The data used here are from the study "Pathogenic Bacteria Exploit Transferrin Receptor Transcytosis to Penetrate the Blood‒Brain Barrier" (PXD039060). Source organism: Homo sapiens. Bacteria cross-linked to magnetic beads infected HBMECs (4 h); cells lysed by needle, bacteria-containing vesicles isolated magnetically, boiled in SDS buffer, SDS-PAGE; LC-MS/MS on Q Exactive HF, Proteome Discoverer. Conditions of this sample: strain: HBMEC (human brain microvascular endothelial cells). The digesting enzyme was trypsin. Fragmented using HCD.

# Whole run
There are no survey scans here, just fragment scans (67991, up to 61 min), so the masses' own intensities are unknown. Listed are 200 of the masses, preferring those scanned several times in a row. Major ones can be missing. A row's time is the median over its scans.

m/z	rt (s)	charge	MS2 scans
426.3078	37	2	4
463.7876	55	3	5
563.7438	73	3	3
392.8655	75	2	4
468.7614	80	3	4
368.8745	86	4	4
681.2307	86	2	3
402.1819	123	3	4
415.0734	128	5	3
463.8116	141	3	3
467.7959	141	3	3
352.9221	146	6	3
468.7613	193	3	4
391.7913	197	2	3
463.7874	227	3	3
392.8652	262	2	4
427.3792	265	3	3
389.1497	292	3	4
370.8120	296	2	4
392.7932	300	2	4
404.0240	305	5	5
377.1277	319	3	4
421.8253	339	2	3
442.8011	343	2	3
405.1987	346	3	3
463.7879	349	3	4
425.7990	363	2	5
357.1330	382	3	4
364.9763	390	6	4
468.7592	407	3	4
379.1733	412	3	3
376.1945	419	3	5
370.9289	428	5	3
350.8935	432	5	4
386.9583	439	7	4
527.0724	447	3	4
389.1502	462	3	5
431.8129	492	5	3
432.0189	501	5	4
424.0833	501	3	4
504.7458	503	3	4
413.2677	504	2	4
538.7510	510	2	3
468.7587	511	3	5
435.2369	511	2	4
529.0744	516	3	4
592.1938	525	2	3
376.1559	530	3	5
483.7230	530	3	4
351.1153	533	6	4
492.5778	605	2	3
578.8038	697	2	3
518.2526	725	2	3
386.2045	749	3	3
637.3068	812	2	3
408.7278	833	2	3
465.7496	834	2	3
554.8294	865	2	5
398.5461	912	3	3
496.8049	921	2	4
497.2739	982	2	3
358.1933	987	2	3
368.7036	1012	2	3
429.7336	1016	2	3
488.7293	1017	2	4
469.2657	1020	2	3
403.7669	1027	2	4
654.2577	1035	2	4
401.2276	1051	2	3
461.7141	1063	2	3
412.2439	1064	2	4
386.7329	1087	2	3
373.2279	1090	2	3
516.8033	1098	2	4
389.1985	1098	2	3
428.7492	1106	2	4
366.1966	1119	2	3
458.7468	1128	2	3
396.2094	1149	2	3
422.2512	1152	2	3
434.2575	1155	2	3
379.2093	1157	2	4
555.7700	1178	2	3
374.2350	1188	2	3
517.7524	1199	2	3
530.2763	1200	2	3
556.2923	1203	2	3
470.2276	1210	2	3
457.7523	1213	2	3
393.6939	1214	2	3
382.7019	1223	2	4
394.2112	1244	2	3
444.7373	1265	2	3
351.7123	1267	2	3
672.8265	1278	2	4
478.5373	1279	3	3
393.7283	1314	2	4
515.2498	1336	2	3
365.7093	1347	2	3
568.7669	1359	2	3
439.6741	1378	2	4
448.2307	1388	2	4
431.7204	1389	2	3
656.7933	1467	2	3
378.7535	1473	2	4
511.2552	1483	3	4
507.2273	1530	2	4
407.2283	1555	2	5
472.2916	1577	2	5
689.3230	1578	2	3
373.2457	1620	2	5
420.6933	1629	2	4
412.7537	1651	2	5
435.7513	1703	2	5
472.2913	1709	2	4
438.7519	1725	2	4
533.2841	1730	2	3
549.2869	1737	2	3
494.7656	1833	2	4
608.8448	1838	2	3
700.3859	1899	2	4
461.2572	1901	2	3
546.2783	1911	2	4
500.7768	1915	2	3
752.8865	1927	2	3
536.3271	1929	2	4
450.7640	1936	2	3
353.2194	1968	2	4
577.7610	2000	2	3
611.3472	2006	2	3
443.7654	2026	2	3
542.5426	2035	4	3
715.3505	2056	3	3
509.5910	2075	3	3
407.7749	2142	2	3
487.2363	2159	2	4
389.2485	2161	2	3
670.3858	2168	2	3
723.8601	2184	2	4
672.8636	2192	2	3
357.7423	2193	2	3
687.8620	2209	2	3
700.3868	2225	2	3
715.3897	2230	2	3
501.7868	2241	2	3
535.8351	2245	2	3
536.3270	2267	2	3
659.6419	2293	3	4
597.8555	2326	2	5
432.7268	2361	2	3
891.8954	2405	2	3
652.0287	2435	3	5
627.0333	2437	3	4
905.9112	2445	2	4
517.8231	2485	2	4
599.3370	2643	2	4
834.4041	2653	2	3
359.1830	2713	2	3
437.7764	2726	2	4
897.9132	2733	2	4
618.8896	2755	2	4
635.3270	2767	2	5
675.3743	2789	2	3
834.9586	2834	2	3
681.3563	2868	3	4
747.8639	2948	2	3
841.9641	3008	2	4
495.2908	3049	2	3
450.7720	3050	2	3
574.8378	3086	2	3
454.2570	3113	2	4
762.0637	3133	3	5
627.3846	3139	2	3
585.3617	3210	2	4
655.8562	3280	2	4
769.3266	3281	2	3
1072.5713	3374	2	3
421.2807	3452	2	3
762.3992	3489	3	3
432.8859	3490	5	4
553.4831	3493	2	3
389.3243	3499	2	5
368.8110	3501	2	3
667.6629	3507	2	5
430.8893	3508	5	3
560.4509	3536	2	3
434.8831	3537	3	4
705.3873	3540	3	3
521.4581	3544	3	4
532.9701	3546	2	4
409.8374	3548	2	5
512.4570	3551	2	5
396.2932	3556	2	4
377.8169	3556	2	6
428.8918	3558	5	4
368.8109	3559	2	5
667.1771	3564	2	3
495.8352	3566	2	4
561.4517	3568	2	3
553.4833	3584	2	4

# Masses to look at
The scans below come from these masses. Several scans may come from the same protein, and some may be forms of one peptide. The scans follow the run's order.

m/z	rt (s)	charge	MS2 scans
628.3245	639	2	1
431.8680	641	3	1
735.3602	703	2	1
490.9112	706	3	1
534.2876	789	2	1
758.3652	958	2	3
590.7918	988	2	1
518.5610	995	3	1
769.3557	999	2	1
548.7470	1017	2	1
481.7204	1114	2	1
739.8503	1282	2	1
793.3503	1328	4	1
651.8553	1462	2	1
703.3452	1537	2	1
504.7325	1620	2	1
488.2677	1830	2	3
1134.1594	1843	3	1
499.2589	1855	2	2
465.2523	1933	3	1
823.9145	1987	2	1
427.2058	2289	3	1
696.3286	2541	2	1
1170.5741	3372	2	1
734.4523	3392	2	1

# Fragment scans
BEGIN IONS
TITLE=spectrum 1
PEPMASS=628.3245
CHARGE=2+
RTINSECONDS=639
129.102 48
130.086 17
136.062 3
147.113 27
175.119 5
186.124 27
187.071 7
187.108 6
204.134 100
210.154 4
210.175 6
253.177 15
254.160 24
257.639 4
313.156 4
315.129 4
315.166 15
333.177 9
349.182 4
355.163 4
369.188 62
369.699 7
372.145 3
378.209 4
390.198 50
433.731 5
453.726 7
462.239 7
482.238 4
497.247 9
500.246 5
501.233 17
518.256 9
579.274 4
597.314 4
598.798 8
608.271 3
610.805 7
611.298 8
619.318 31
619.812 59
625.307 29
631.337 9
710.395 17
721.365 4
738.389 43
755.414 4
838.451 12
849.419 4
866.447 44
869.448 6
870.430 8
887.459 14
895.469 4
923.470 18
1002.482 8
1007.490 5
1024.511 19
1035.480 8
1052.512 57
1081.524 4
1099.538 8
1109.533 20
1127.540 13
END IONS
Peaks accounted for: 147.113 y1+, 204.134 y2+, 333.177 y3+, 390.198 y4+, 518.256 y5+, 631.337 y6+, 887.459 y8+, 1002.482 y9+, 1099.538 y10+, 254.160 b2+, 369.188 b3+, 497.247 b4+, 625.307 b5+, 313.156 b5++, 738.389 b6+, 369.699 b6++, 866.447 b7+, 433.731 b7++, 923.470 b8+, 462.239 b8++, 1052.512 b9+, 1109.533 b10+, 129.102 y1-H2O+, 130.086 y1-NH3+, 186.124 y2-H2O+, 187.108 y2-NH3+, 315.166 y3-H2O+, 500.246 y5-H2O+, 501.233 y5-NH3+, 869.448 y8-H2O+, 870.430 y8-NH3+, 1081.524 y10-H2O+, 721.365 b6-NH3+, 849.419 b7-NH3+, 453.726 b8-NH3++, 1035.480 b9-NH3+, 597.314 a5+, 710.395 a6+, 838.451 a7+, 895.469 a8+, 1024.511 a9+, 619.318 parent-H2O++, 619.812 parent-NH3++, 187.071 int GE, 315.129 int QGE
Sequence: RPDQQLQGEGK
Confidence in the match: 99%
From: SERPINE1 mRNA-binding protein 1 (SERBP1, Q8NC51)

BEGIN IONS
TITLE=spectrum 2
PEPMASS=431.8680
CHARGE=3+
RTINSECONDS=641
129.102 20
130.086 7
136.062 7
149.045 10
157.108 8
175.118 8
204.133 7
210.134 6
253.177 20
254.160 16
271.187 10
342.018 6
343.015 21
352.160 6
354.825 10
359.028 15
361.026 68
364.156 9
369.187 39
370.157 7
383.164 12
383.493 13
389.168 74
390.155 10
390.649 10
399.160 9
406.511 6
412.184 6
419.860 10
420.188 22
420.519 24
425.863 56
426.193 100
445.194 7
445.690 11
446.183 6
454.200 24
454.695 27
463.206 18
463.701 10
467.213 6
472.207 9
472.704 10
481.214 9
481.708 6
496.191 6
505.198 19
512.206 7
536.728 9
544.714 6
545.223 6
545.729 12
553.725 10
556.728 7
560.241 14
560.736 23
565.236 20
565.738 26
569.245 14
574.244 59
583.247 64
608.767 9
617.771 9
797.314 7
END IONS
Compared with scan 1, this peptide measures about 37.95 Da heavier. The peaks in common include that scan's b2+, b3+ and y2+.
Peaks accounted for: 204.133 y2+, 463.206 y8++, 569.245 y10++, 254.160 b2+, 369.187 b3+, 545.729 b9++, 574.244 b10++, 129.102 y1-H2O+, 130.086 y1-NH3+, 454.200 y8-H2O++, 454.695 y8-NH3++, 512.206 y9-NH3++, 560.241 y10-H2O++, 560.736 y10-NH3++, 352.160 b3-NH3+, 536.728 b9-H2O++, 565.236 b10-H2O++, 565.738 b10-NH3++, 425.863 parent-H2O+++, 426.193 parent-NH3+++
Sequence: RPDQQLQGEGK with a calcium ion in place of two protons (+37.947 Da); the site is not settled
Confidence in the match: 75%
From: SERPINE1 mRNA-binding protein 1 (SERBP1, Q8NC51), if the peptide is right

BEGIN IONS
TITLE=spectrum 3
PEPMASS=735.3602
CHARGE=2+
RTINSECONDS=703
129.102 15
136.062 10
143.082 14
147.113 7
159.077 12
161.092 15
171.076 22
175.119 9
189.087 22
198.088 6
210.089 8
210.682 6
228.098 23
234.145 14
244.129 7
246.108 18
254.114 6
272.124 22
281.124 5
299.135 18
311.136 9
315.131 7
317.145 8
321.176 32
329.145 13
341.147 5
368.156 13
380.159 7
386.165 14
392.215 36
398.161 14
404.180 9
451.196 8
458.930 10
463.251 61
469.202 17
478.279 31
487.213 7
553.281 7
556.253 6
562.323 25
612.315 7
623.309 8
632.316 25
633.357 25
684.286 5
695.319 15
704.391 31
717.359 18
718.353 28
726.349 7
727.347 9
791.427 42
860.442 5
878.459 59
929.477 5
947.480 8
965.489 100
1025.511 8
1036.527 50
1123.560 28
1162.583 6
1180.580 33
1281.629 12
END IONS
Peaks accounted for: 147.113 y1+, 234.145 y2+, 321.176 y3+, 392.215 y4+, 463.251 y5+, 562.323 y6+, 633.357 y7+, 704.391 y8+, 791.427 y9+, 878.459 y10+, 965.489 y11+, 1036.527 y12+, 1123.560 y13+, 1180.580 y14+, 1281.629 y15+, 189.087 b2+, 129.102 y1-H2O+, 860.442 y10-H2O+, 947.480 y11-H2O+, 553.281 y13-H2O++, 632.316 y15-H2O++, 171.076 b2-H2O+, 272.124 b3-H2O+, 329.145 b4-H2O+, 487.213 b6-H2O+, 161.092 a2+, 726.349 parent-H2O++, 143.082 int AA, 159.077 int TG, 228.098 int STG-H2O, 246.108 int STG, 317.145 int TGSA
Sequence: TSTGSASSSAAVAASSK
Confidence in the match: 99%
From: CAP-Gly domain-containing linker protein 2 (CLIP2, Q9UDT6)

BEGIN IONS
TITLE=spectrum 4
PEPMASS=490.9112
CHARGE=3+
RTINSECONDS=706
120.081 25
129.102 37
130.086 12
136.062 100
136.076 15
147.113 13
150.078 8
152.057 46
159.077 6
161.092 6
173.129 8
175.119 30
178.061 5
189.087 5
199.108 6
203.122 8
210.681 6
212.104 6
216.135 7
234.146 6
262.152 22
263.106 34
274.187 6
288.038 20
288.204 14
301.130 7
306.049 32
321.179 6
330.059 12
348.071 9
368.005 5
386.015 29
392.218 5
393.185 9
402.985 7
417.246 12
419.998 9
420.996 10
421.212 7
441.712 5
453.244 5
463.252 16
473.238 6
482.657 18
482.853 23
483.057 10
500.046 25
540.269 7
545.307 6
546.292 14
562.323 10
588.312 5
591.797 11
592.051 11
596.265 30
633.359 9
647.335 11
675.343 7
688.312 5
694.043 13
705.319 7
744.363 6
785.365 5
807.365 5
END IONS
Peaks accounted for: 147.113 y1+, 234.146 y2+, 321.179 y3+, 161.092 y3++, 392.218 y4+, 463.252 y5+, 562.323 y6+, 633.359 y7+, 189.087 b2+, 129.102 y1-H2O+, 130.086 y1-NH3+, 216.135 y2-H2O+
Sequence: TSTGSASSSAAVAASSK picked at isotope +1
Confidence in the match: 90%
From: CAP-Gly domain-containing linker protein 2 (CLIP2, Q9UDT6)

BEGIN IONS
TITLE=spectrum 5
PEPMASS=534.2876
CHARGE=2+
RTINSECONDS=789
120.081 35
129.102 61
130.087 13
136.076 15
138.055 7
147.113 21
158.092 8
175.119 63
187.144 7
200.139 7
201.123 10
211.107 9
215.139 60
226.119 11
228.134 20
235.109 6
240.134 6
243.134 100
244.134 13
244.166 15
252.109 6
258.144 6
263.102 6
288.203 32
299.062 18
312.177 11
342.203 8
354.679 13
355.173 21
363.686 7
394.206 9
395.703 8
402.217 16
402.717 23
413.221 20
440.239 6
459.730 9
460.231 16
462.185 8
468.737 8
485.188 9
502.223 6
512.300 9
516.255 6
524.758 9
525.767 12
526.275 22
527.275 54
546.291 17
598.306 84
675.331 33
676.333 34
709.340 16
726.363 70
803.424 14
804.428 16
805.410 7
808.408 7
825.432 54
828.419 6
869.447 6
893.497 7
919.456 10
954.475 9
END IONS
Peaks accounted for: 175.119 y1+, 312.177 y2+, 440.239 y3+, 598.306 y5+, 726.363 y6+, 363.686 y6++, 825.432 y7+, 413.221 y7++, 954.475 y8+, 243.134 b2+, 342.203 b3+, 158.092 y1-NH3+, 709.340 y6-NH3+, 354.679 y6-H2O++, 355.173 y6-NH3++, 808.408 y7-NH3+, 468.737 y8-H2O++, 215.139 a2+, 525.767 parent-NH3++, 200.139 int VQ-CO, 228.134 int VQ
Sequence: LEVQASQHR
Confidence in the match: 99%
From: CAP-Gly domain-containing linker protein 2 (CLIP2, Q9UDT6)

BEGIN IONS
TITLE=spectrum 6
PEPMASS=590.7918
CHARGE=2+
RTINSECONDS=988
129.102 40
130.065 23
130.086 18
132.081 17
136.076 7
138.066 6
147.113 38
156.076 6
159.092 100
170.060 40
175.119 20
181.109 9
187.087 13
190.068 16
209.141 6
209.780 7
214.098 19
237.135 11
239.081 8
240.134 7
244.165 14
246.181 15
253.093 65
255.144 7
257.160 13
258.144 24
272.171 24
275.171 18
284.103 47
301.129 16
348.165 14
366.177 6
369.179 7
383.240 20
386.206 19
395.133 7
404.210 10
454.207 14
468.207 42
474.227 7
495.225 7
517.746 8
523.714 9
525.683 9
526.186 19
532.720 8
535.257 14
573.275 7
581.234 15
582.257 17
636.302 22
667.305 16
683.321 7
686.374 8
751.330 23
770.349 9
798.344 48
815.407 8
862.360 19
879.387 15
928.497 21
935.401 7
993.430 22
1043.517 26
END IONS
Peaks accounted for: 147.113 y1+, 246.181 y2+, 383.240 y3+, 815.407 y7+, 928.497 y8+, 1043.517 y9+, 253.093 b2+, 366.177 b3+, 495.225 b4+, 667.305 b6+, 798.344 b7+, 935.401 b8+, 468.207 b8++, 129.102 y1-H2O+, 130.086 y1-NH3+, 348.165 b3-H2O+, 770.349 a7+
Sequence: HDLETAMHVK
Confidence in the match: 99%
From: CAP-Gly domain-containing linker protein 2 (CLIP2, Q9UDT6)

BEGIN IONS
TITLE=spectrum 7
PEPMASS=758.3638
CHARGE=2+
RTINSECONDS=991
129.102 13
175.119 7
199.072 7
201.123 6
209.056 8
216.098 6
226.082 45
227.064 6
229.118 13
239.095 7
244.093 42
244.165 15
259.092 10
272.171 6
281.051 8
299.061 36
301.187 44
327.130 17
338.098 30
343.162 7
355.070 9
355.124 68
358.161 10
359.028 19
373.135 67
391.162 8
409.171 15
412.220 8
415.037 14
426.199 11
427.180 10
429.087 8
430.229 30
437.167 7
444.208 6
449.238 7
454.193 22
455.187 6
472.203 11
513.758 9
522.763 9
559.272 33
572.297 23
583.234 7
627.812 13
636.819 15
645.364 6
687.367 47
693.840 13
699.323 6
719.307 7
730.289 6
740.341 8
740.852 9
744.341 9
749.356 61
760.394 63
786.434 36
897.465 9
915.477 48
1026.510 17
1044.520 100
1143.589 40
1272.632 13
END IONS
Peaks accounted for: 244.165 y2+, 301.187 y3+, 430.229 y4+, 559.272 y5+, 687.367 y6+, 786.434 y7+, 915.477 y8+, 1044.520 y9+, 522.763 y9++, 1143.589 y10+, 572.297 y10++, 1272.632 y11+, 636.819 y11++, 693.840 y12++, 244.093 b2+, 373.135 b3+, 472.203 b4+, 730.289 b6+, 129.102 y1-H2O+, 412.220 y4-H2O+, 897.465 y8-H2O+, 449.238 y8-H2O++, 1026.510 y9-H2O+, 513.758 y9-H2O++, 627.812 y11-H2O++, 226.082 b2-H2O+, 227.064 b2-NH3+, 355.124 b3-H2O+, 454.193 b4-H2O+, 583.234 b5-H2O+, 216.098 a2+, 444.208 a4+, 749.356 parent-H2O++, 201.123 int EV-CO, 229.118 int EV, 259.092 int EE, 343.162 int NEV, 358.161 int EVE
Sequence: ENEVEEVKEEGPK
Confidence in the match: 99%
From: SERPINE1 mRNA-binding protein 1 (SERBP1, Q8NC51)

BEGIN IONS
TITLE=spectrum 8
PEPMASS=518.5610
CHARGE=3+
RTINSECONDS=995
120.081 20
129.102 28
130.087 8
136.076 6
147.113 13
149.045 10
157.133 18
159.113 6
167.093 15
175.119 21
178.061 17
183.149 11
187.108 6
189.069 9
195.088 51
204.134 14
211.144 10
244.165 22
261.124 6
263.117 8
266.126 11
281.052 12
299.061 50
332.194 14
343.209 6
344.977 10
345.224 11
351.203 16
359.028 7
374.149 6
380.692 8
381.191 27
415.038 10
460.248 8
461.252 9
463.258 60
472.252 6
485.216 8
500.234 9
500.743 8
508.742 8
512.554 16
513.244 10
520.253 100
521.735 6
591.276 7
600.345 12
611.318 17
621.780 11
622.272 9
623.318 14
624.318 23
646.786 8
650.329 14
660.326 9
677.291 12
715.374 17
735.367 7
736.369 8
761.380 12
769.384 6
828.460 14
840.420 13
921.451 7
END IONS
Peaks accounted for: 147.113 y1+, 244.165 y2+, 591.276 y10++, 129.102 y1-H2O+, 130.087 y1-NH3+, 646.786 y11-H2O++, 512.554 parent-H2O+++
Sequence: ENEVEEVKEEGPK with a calcium ion in place of two protons (+37.947 Da) (unlocalised)
Confidence in the match: 35%
From: SERPINE1 mRNA-binding protein 1 (SERBP1, Q8NC51), if the peptide is right

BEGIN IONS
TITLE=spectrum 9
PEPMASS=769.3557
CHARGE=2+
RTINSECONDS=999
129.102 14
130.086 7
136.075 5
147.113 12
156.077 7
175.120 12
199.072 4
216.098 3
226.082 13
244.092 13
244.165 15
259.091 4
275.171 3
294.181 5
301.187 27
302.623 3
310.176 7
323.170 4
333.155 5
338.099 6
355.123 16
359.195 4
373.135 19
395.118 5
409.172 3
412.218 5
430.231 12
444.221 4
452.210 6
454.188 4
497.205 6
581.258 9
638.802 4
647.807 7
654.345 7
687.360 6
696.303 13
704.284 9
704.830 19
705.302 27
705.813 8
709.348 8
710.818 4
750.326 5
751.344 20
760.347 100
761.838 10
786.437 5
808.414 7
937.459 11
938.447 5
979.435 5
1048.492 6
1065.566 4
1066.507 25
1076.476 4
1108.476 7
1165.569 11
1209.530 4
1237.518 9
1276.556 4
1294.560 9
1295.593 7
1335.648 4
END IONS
Peaks accounted for: no ion series assigned
Sequence: no reliable match

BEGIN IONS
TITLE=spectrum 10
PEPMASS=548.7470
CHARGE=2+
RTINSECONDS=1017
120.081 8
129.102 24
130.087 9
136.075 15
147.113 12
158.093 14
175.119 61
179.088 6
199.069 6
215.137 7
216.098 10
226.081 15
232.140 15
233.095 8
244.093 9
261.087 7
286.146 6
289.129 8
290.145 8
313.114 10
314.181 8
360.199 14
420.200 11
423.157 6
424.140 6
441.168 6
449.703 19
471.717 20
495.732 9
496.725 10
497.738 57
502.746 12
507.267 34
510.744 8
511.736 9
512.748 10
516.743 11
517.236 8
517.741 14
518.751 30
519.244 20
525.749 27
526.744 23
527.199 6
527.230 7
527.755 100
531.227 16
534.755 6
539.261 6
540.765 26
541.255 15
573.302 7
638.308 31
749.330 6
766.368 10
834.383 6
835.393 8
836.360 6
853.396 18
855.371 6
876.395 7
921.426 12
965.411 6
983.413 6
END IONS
Peaks accounted for: 175.119 y1+, 232.140 y2+, 360.199 y3+, 507.267 y4+, 638.308 y5+, 766.368 y6+, 853.396 y7+, 244.093 b2+, 158.093 y1-NH3+, 835.393 y7-H2O+, 226.081 b2-H2O+, 313.114 b3-H2O+, 441.168 b4-H2O+, 216.098 a2+, 120.081 Imm-F
Sequence: ENSQMFQGR
Confidence in the match: 99%
From: Carboxypeptidase D (CPD, O75976)

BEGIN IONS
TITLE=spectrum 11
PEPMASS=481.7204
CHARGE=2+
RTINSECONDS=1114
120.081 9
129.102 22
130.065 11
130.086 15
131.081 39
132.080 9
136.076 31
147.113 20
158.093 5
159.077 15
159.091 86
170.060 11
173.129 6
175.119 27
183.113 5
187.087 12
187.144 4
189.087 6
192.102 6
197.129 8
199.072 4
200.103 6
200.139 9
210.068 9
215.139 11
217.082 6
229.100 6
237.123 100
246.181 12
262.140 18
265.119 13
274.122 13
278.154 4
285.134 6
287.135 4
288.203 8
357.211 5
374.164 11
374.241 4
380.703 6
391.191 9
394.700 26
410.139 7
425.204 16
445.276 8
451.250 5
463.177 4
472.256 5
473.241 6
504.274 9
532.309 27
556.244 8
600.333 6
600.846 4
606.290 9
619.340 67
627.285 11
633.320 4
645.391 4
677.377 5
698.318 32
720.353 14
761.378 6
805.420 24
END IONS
Peaks accounted for: 147.113 y1+, 262.140 y2+, 425.204 y3+, 556.244 y4+, 627.285 y5+, 698.318 y6+, 265.119 b2+, 129.102 y1-H2O+, 130.086 y1-NH3+, 237.123 a2+, 274.122 int AAM, 410.139 int MYD, 136.076 Imm-Y
Sequence: TYAAMYDK
Confidence in the match: 99%
From: NAD(P)H dehydrogenase [quinone] 1 (NQO1, P15559)

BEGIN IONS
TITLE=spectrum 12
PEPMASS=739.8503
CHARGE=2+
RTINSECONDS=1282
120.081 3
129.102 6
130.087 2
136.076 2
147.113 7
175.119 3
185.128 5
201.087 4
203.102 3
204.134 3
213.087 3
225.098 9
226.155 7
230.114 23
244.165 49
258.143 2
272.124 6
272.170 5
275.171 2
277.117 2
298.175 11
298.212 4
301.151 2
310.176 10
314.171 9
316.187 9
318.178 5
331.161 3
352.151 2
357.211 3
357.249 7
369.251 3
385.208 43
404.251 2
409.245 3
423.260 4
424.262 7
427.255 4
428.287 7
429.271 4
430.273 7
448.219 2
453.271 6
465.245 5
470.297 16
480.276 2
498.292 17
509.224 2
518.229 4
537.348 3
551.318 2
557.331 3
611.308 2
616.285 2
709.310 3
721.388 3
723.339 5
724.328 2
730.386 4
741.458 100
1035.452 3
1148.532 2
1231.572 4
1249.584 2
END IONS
Peaks accounted for: 230.114 y2+, 331.161 y3+, 225.098 b2+, 1035.452 b10+, 518.229 b10++, 1148.532 b11+, 1249.584 b12+, 213.087 y2-NH3+, 509.224 b10-H2O++, 1231.572 b12-H2O+, 616.285 b12-H2O++
Sequence: SHTSEGAHLDITPN
Confidence in the match: 30%
From: Protein NDRG1 (NDRG1, Q92597), if the peptide is right

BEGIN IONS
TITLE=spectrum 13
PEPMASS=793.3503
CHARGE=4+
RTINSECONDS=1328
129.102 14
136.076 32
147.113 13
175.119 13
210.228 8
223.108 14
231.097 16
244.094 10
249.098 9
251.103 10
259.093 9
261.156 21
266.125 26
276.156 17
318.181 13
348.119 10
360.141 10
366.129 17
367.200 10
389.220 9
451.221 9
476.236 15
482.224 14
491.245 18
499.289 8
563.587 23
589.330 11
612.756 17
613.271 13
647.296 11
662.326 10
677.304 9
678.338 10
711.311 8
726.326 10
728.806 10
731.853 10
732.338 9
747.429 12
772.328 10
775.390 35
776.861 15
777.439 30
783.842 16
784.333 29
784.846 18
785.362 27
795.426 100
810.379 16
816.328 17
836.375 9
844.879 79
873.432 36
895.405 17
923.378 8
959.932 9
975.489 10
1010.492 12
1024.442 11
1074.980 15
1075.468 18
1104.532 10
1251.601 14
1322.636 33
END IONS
Peaks accounted for: 147.113 y1+, 261.156 y2+, 491.245 y4+, 677.304 y6+, 873.432 y8+, 1010.492 y9+, 844.879 y15++, 563.587 y15+++, 895.405 y16++, 959.932 y17++, 1024.442 y18++, 1074.980 y19++, 251.103 b2+, 366.129 b3+, 923.378 b8+, 129.102 y1-H2O+, 836.375 y15-NH3++, 348.119 b3-H2O+, 223.108 a2+, 360.141 int TEE, 136.076 Imm-Y
Sequence: YSDLDQSNVTEETPEGEEHHPVADTENK
Confidence in the match: 99%
From: SERPINE1 mRNA-binding protein 1 (SERBP1, Q8NC51)

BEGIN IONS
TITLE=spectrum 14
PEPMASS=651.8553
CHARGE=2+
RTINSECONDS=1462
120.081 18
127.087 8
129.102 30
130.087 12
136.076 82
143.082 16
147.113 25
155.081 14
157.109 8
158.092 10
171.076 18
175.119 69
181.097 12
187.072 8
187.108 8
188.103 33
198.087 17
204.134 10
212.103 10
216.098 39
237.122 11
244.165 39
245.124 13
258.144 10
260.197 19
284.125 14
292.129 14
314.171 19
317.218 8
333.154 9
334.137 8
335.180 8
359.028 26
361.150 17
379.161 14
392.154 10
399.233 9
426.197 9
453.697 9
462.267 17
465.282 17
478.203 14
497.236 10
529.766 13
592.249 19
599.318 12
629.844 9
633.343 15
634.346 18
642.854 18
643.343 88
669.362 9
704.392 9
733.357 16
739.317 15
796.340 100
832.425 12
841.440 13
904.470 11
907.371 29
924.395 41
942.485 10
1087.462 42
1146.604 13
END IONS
Peaks accounted for: 175.119 y1+, 462.267 y4+, 704.392 y6+, 904.470 y8+, 1146.604 y10+, 399.233 b3+, 599.318 b5+, 841.440 b7+, 942.485 b8+, 157.109 y1-H2O+, 158.092 y1-NH3+, 245.124 y2-NH3+, 642.854 parent-H2O++, 643.343 parent-NH3++, 314.171 int LEA
Sequence: RLEAELETVSR
Confidence in the match: 99%
From: CAP-Gly domain-containing linker protein 2 (CLIP2, Q9UDT6)

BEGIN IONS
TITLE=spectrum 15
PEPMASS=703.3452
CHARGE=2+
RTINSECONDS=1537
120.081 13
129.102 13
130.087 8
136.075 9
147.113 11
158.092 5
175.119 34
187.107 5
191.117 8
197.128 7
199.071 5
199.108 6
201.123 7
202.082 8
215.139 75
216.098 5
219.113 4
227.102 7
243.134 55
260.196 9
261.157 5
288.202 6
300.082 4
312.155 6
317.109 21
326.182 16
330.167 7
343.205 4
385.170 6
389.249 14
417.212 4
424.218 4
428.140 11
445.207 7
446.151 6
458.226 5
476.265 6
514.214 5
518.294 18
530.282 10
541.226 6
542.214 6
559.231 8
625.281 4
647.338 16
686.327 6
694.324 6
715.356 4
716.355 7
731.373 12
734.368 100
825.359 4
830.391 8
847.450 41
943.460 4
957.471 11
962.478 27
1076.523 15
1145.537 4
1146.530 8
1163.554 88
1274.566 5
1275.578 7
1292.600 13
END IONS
Peaks accounted for: 175.119 y1+, 288.202 y2+, 389.249 y3+, 518.294 y4+, 647.338 y5+, 734.368 y6+, 847.450 y7+, 962.478 y8+, 1076.523 y9+, 1163.554 y10+, 1292.600 y11+, 243.134 b2+, 330.167 b3+, 559.231 b5+, 158.092 y1-NH3+, 716.355 y6-H2O+, 1145.537 y10-H2O+, 1146.530 y10-NH3+, 1275.578 y11-NH3+, 312.155 b3-H2O+, 541.226 b5-H2O+, 542.214 b5-NH3+, 215.139 a2+, 201.123 int IS, 202.082 int SN, 317.109 int SND, 446.151 int ESND
Sequence: IESNDISEETIR
Confidence in the match: 99%
From: CAP-Gly domain-containing linker protein 2 (CLIP2, Q9UDT6)

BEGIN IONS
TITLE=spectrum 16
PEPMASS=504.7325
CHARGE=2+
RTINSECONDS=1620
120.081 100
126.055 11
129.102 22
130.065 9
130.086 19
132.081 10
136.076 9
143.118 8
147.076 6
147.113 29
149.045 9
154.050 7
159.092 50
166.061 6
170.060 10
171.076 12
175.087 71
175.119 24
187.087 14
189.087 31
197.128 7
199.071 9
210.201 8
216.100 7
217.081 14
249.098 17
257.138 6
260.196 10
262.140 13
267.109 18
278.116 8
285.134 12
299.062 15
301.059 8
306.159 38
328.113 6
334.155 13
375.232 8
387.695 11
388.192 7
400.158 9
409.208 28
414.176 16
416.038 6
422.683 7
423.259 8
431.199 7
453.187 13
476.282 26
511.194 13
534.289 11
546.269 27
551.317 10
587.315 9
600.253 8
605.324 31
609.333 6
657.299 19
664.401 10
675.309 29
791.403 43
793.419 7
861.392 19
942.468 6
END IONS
Peaks accounted for: 147.113 y1+, 262.140 y2+, 409.208 y3+, 546.269 y4+, 675.309 y5+, 861.392 y6+, 431.199 y6++, 334.155 b2+, 600.253 b4+, 129.102 y1-H2O+, 130.086 y1-NH3+, 657.299 y5-H2O+, 422.683 y6-NH3++, 306.159 a2+, 414.176 int EHF, 453.187 int WEH, 120.081 Imm-F, 159.092 Imm-W
Sequence: FWEHFDK
Confidence in the match: 99%
From: Elongation factor 1-gamma (EEF1G, P26641)

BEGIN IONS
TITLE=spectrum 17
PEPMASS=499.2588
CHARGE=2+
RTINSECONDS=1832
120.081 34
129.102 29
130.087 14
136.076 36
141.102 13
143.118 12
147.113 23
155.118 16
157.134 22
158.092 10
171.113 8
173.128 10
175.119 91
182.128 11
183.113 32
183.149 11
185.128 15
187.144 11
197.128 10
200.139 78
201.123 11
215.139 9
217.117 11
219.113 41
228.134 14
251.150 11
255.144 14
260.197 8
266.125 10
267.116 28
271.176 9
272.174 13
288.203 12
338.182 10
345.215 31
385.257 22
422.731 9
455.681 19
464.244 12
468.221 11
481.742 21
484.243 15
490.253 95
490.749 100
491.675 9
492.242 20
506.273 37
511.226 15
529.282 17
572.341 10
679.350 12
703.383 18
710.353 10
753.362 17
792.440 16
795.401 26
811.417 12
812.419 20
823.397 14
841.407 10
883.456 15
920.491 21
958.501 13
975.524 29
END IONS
Peaks accounted for: no ion series assigned
Sequence: none found

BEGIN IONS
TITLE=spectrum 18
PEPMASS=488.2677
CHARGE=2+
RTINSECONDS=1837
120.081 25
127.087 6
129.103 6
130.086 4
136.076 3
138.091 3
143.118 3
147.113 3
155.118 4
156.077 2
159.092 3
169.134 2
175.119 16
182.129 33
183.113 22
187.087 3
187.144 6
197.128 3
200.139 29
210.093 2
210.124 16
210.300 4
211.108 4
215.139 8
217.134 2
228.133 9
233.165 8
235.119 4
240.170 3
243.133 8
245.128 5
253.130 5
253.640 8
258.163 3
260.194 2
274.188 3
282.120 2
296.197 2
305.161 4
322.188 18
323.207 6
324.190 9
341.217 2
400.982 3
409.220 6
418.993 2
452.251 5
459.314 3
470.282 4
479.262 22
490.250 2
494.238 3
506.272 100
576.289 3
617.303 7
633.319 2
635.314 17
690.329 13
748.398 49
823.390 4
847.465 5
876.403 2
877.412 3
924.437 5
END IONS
Peaks accounted for: 175.119 y1+, 322.188 y2+, 409.220 y3+, 506.272 y4+, 253.640 y4++, 635.314 y5+, 748.398 y6+, 847.465 y7+, 228.133 b2+, 341.217 b3+, 305.161 y2-NH3+, 245.128 y4-NH3++, 617.303 y5-H2O+, 210.124 b2-H2O+, 211.108 b2-NH3+, 323.207 b3-H2O+, 324.190 b3-NH3+, 452.251 b4-H2O+, 200.139 a2+, 479.262 parent-H2O++, 215.139 int LE-CO, 243.133 int LE, 120.081 Imm-F
Sequence: QVLEPSFR
Confidence in the match: 99%
From: Elongation factor 1-gamma (EEF1G, P26641)

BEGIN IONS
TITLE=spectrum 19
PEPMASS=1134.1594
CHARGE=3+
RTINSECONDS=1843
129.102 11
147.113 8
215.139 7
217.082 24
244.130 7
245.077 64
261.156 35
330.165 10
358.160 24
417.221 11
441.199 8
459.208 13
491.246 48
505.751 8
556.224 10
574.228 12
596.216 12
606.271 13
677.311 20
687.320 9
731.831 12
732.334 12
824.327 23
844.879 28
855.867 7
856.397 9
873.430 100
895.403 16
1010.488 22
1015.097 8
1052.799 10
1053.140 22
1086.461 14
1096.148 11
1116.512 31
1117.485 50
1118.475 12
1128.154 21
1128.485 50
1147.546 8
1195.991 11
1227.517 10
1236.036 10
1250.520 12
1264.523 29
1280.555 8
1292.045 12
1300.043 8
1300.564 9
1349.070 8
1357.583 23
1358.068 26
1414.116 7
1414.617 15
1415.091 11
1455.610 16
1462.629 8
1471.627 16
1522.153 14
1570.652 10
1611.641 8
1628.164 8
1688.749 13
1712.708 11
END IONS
Peaks accounted for: 147.113 y1+, 261.156 y2+, 491.246 y4+, 606.271 y5+, 677.311 y6+, 873.430 y8+, 1010.488 y9+, 505.751 y9++, 1147.546 y10+, 731.831 y13++, 1688.749 y15+, 844.879 y15++, 895.403 y16++, 1236.036 y22++, 1357.583 y24++, 1414.116 y25++, 1471.627 y26++, 1522.153 y27++, 1052.799 y28+++, 245.077 b2+, 358.160 b3+, 459.208 b4+, 687.320 b6+, 1712.708 b15+, 1195.991 b21++, 1264.523 b22++, 1455.610 b26++, 1570.652 b28++, 129.102 y1-H2O+, 244.130 y2-NH3+, 856.397 y8-NH3+, 1227.517 y22-NH3++, 1349.070 y24-NH3++, 441.199 b4-H2O+, 556.224 b5-H2O+, 217.082 a2+, 330.165 a3+, 1128.154 parent-H2O+++, 1128.485 parent-NH3+++, 215.139 int LT, 732.334 y13++ 13C, 1053.140 y28+++ 13C, 1414.617 y25++ 13C
Sequence: DELTDLDQSNVTEETPEGEEHHPVADTENK, carrying a sodium ion in place of a proton (+21.982 Da) at an undetermined site
Confidence in the match: 90%
From: a variant or close relative of SERPINE1 mRNA-binding protein 1 (SERBP1, Q8NC51)

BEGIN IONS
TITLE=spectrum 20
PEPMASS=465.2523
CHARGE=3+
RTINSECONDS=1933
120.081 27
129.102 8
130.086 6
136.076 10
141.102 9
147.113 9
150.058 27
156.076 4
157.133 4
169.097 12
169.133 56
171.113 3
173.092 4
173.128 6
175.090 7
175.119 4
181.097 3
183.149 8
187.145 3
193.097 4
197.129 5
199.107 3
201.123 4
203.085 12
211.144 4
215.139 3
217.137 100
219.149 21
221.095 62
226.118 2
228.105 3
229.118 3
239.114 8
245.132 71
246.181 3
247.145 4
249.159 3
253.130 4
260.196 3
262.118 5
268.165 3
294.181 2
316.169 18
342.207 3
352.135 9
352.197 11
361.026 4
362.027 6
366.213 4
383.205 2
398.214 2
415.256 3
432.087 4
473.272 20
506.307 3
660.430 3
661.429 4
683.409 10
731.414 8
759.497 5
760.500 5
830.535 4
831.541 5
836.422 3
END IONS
Peaks accounted for: no ion series assigned
Sequence: unidentified

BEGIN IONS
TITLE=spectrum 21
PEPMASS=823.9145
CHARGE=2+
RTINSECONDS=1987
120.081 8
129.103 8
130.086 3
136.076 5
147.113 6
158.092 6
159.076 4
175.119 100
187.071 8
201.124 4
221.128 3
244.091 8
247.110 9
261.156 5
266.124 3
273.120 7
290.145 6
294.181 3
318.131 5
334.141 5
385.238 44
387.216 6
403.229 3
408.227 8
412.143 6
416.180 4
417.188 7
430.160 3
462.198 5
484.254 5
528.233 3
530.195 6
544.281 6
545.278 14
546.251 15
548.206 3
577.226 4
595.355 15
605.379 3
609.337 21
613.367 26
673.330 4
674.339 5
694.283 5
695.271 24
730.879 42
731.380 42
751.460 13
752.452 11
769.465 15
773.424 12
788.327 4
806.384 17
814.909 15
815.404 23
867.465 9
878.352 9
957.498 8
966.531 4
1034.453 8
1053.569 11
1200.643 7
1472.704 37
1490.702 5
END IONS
Peaks accounted for: 175.119 y1+, 290.145 y2+, 403.229 y3+, 613.367 y5+, 769.465 y6+, 609.337 y10++, 730.879 y13++, 187.071 b2+, 244.091 b3+, 430.160 b5+, 577.226 b6+, 878.352 b9+, 1034.453 b10+, 1472.704 b14+, 158.092 y1-NH3+, 273.120 y2-NH3+, 595.355 y5-H2O+, 751.460 y6-H2O+, 867.465 y7-NH3+, 966.531 y8-NH3+, 1053.569 y9-NH3+, 1200.643 y10-NH3+, 412.143 b5-H2O+, 159.076 a2+, 814.909 parent-H2O++, 815.404 parent-NH3++, 334.141 int GEF, 120.081 Imm-F, 731.380 y13++ 13C
Sequence: GEGGEFSVDRPIIDR
Confidence in the match: 99%
From: SERPINE1 mRNA-binding protein 1 (SERBP1, Q8NC51)

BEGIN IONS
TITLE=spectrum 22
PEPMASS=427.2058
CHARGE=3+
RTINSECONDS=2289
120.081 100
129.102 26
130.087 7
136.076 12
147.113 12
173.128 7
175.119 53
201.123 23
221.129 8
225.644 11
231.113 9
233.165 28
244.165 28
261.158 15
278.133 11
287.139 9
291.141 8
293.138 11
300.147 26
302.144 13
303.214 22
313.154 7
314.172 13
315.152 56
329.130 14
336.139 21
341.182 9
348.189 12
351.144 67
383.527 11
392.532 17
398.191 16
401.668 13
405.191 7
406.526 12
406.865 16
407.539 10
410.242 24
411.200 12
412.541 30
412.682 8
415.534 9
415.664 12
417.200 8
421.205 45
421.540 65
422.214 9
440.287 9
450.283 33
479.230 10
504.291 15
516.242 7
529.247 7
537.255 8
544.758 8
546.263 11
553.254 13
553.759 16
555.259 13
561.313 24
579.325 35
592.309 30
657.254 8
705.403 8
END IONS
Peaks accounted for: 175.119 y1+, 303.214 y2+, 450.283 y3+, 225.644 y3++, 579.325 y4+, 546.263 y8++, 398.191 y9+++, 561.313 y4-H2O+, 537.255 y8-H2O++, 421.205 parent-H2O+++, 348.189 int TFV, 120.081 Imm-F, 421.540 parent-H2O+++ 13C
Sequence: STFVLDEFKR and a calcium ion in place of two protons (+37.947 Da), position not fixed by the fragments
Confidence in the match: 90%
From: Elongation factor 1-gamma (EEF1G, P26641)

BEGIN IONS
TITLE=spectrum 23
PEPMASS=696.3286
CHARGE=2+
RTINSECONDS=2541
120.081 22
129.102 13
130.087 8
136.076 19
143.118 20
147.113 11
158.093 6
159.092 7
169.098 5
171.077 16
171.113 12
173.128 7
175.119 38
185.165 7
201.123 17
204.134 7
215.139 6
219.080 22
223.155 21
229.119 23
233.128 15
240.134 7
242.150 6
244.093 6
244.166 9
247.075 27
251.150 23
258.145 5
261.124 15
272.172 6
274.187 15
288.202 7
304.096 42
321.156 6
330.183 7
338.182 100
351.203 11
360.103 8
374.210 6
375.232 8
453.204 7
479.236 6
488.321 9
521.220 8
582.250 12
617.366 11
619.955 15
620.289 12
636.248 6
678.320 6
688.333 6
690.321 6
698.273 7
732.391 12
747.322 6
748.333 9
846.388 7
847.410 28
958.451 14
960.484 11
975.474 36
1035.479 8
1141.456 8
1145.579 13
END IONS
Peaks accounted for: 175.119 y1+, 288.202 y2+, 375.232 y3+, 488.321 y4+, 617.366 y5+, 732.391 y6+, 847.410 y7+, 975.474 y8+, 1145.579 y10+, 247.075 b2+, 304.096 b3+, 158.093 y1-NH3+, 958.451 y8-NH3+, 479.236 y8-H2O++, 219.080 a2+, 360.103 int DDE
Sequence: DMGIQDDELSLR
Confidence in the match: 99%
From: Ubiquitin-like protein 7 (UBL7, Q96S82)

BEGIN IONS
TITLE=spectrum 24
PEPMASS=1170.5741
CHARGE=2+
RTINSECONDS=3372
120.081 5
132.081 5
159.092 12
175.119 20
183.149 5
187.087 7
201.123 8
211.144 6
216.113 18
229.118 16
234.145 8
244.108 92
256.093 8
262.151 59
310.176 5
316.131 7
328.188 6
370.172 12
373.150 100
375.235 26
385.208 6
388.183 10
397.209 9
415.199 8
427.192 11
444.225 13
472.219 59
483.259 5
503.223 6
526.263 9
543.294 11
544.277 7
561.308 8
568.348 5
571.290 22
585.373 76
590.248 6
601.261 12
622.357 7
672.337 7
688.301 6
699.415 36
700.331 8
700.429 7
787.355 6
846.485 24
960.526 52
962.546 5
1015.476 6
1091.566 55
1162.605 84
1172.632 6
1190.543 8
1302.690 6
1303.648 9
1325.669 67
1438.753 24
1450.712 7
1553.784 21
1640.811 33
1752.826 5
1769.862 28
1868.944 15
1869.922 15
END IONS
Peaks accounted for: 175.119 y1+, 262.151 y2+, 375.235 y3+, 585.373 y5+, 699.415 y6+, 846.485 y7+, 960.526 y8+, 1091.566 y9+, 1162.605 y10+, 1325.669 y11+, 1438.753 y12+, 1553.784 y13+, 1640.811 y14+, 1769.862 y15+, 244.108 b2+, 373.150 b3+, 472.219 b4+, 571.290 b5+, 700.331 b6+, 1015.476 b9+, 568.348 y5-NH3+, 1752.826 y15-NH3+, 216.113 a2+, 444.225 a4+, 543.294 a5+, 672.337 a6+, 183.149 int PI-CO, 201.123 int IS, 211.144 int PI, 229.118 int EV, 310.176 int EVV-H2O, 316.131 int WE, 328.188 int EVV, 415.199 int WEV, 120.081 Imm-F, 159.092 Imm-W
Sequence: GWEVVESDLYAMNFNPIISR
Confidence in the match: 99%
From: NAD(P)H dehydrogenase [quinone] 1 (NQO1, P15559)

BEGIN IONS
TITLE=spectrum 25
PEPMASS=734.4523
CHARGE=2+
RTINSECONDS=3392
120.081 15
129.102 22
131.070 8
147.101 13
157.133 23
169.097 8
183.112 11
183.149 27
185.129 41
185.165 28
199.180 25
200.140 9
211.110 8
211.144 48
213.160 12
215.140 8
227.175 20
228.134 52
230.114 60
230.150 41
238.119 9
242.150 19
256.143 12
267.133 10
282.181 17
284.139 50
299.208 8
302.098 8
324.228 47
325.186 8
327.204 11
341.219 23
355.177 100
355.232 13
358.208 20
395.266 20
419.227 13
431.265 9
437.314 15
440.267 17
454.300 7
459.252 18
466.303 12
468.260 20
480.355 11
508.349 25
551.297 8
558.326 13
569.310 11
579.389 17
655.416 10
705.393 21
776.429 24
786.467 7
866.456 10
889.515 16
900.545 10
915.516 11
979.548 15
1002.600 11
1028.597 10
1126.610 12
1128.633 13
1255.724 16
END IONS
Peaks accounted for: 230.114 y2+, 358.208 y3+, 459.252 y4+, 558.326 y5+, 705.393 y6+, 776.429 y7+, 889.515 y8+, 1002.600 y9+, 185.129 b2+, 466.303 b5+, 579.389 b6+, 157.133 a2+, 282.181 int LAP, 324.228 int PLL, 327.204 int TKP, 395.266 int LAPL, 419.227 int AFVT, 431.265 int LAFV, 437.314 int PLLL, 508.349 int PLLLA, 655.416 int PLLLAF, 120.081 Imm-F
Sequence: ALAPLLLAFVTKPN
Confidence in the match: 99%
From: Ran GTPase-activating protein 1 (RANGAP1, P46060)

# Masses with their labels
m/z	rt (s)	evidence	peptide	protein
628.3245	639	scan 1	RPDQQLQGEGK	SERBP1
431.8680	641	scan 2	RPDQQLQGEGK with a calcium ion in place of two protons (+37.947 Da); the site is not settled (uncertain)	SERBP1, if the peptide is right
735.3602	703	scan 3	TSTGSASSSAAVAASSK	CLIP2
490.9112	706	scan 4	TSTGSASSSAAVAASSK picked at isotope +1	CLIP2
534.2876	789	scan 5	LEVQASQHR	CLIP2
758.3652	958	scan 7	ENEVEEVKEEGPK	SERBP1
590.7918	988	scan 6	HDLETAMHVK	CLIP2
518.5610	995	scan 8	ENEVEEVKEEGPK and a calcium ion in place of two protons (+37.947 Da), position not fixed by the fragments (only a guess)	SERBP1, if the peptide is right
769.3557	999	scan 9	unlabelled	-
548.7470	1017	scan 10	ENSQMFQGR	CPD
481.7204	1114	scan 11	TYAAMYDK	NQO1
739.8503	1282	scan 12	SHTSEGAHLDITPN (only a guess)	NDRG1, if the peptide is right
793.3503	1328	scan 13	YSDLDQSNVTEETPEGEEHHPVADTENK	SERBP1
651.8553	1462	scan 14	RLEAELETVSR	CLIP2
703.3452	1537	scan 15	IESNDISEETIR	CLIP2
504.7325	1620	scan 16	FWEHFDK	EEF1G
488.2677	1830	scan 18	QVLEPSFR	EEF1G
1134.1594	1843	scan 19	DELTDLDQSNVTEETPEGEEHHPVADTENK and a sodium ion in place of a proton (+21.982 Da), position not fixed by the fragments	a variant or close relative of SERBP1
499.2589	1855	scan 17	unlabelled	-
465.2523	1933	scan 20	unlabelled	-
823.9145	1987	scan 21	GEGGEFSVDRPIIDR	SERBP1
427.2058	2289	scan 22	STFVLDEFKR and a calcium ion in place of two protons (+37.947 Da), position not fixed by the fragments	EEF1G
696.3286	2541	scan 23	DMGIQDDELSLR	UBL7
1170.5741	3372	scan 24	GWEVVESDLYAMNFNPIISR	NQO1
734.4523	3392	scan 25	ALAPLLLAFVTKPN	RANGAP1

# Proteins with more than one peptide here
- Scans 1, 7, 13, 19 and 21: 5 peptides of SERPINE1 mRNA-binding protein 1 (SERBP1, Q8NC51) or of its close relatives. Scans 2 and 8 may belong here too.
- Scans 3, 4, 5, 6, 14 and 15: 5 peptides of CAP-Gly domain-containing linker protein 2 (CLIP2, Q9UDT6). These scans cover residues 23-39, 671-680, 707-715, 809-820 and 876-886 of its 1046 residues.
- Scans 11 and 24: 2 peptides of NAD(P)H dehydrogenase [quinone] 1 (NQO1, P15559). These scans cover residues 34-53 and 128-135 of its 274 residues.
- Scans 16, 18 and 22: 3 peptides of Elongation factor 1-gamma (EEF1G, P26641). These scans cover residues 174-181, 286-295 and 310-316 of its 437 residues.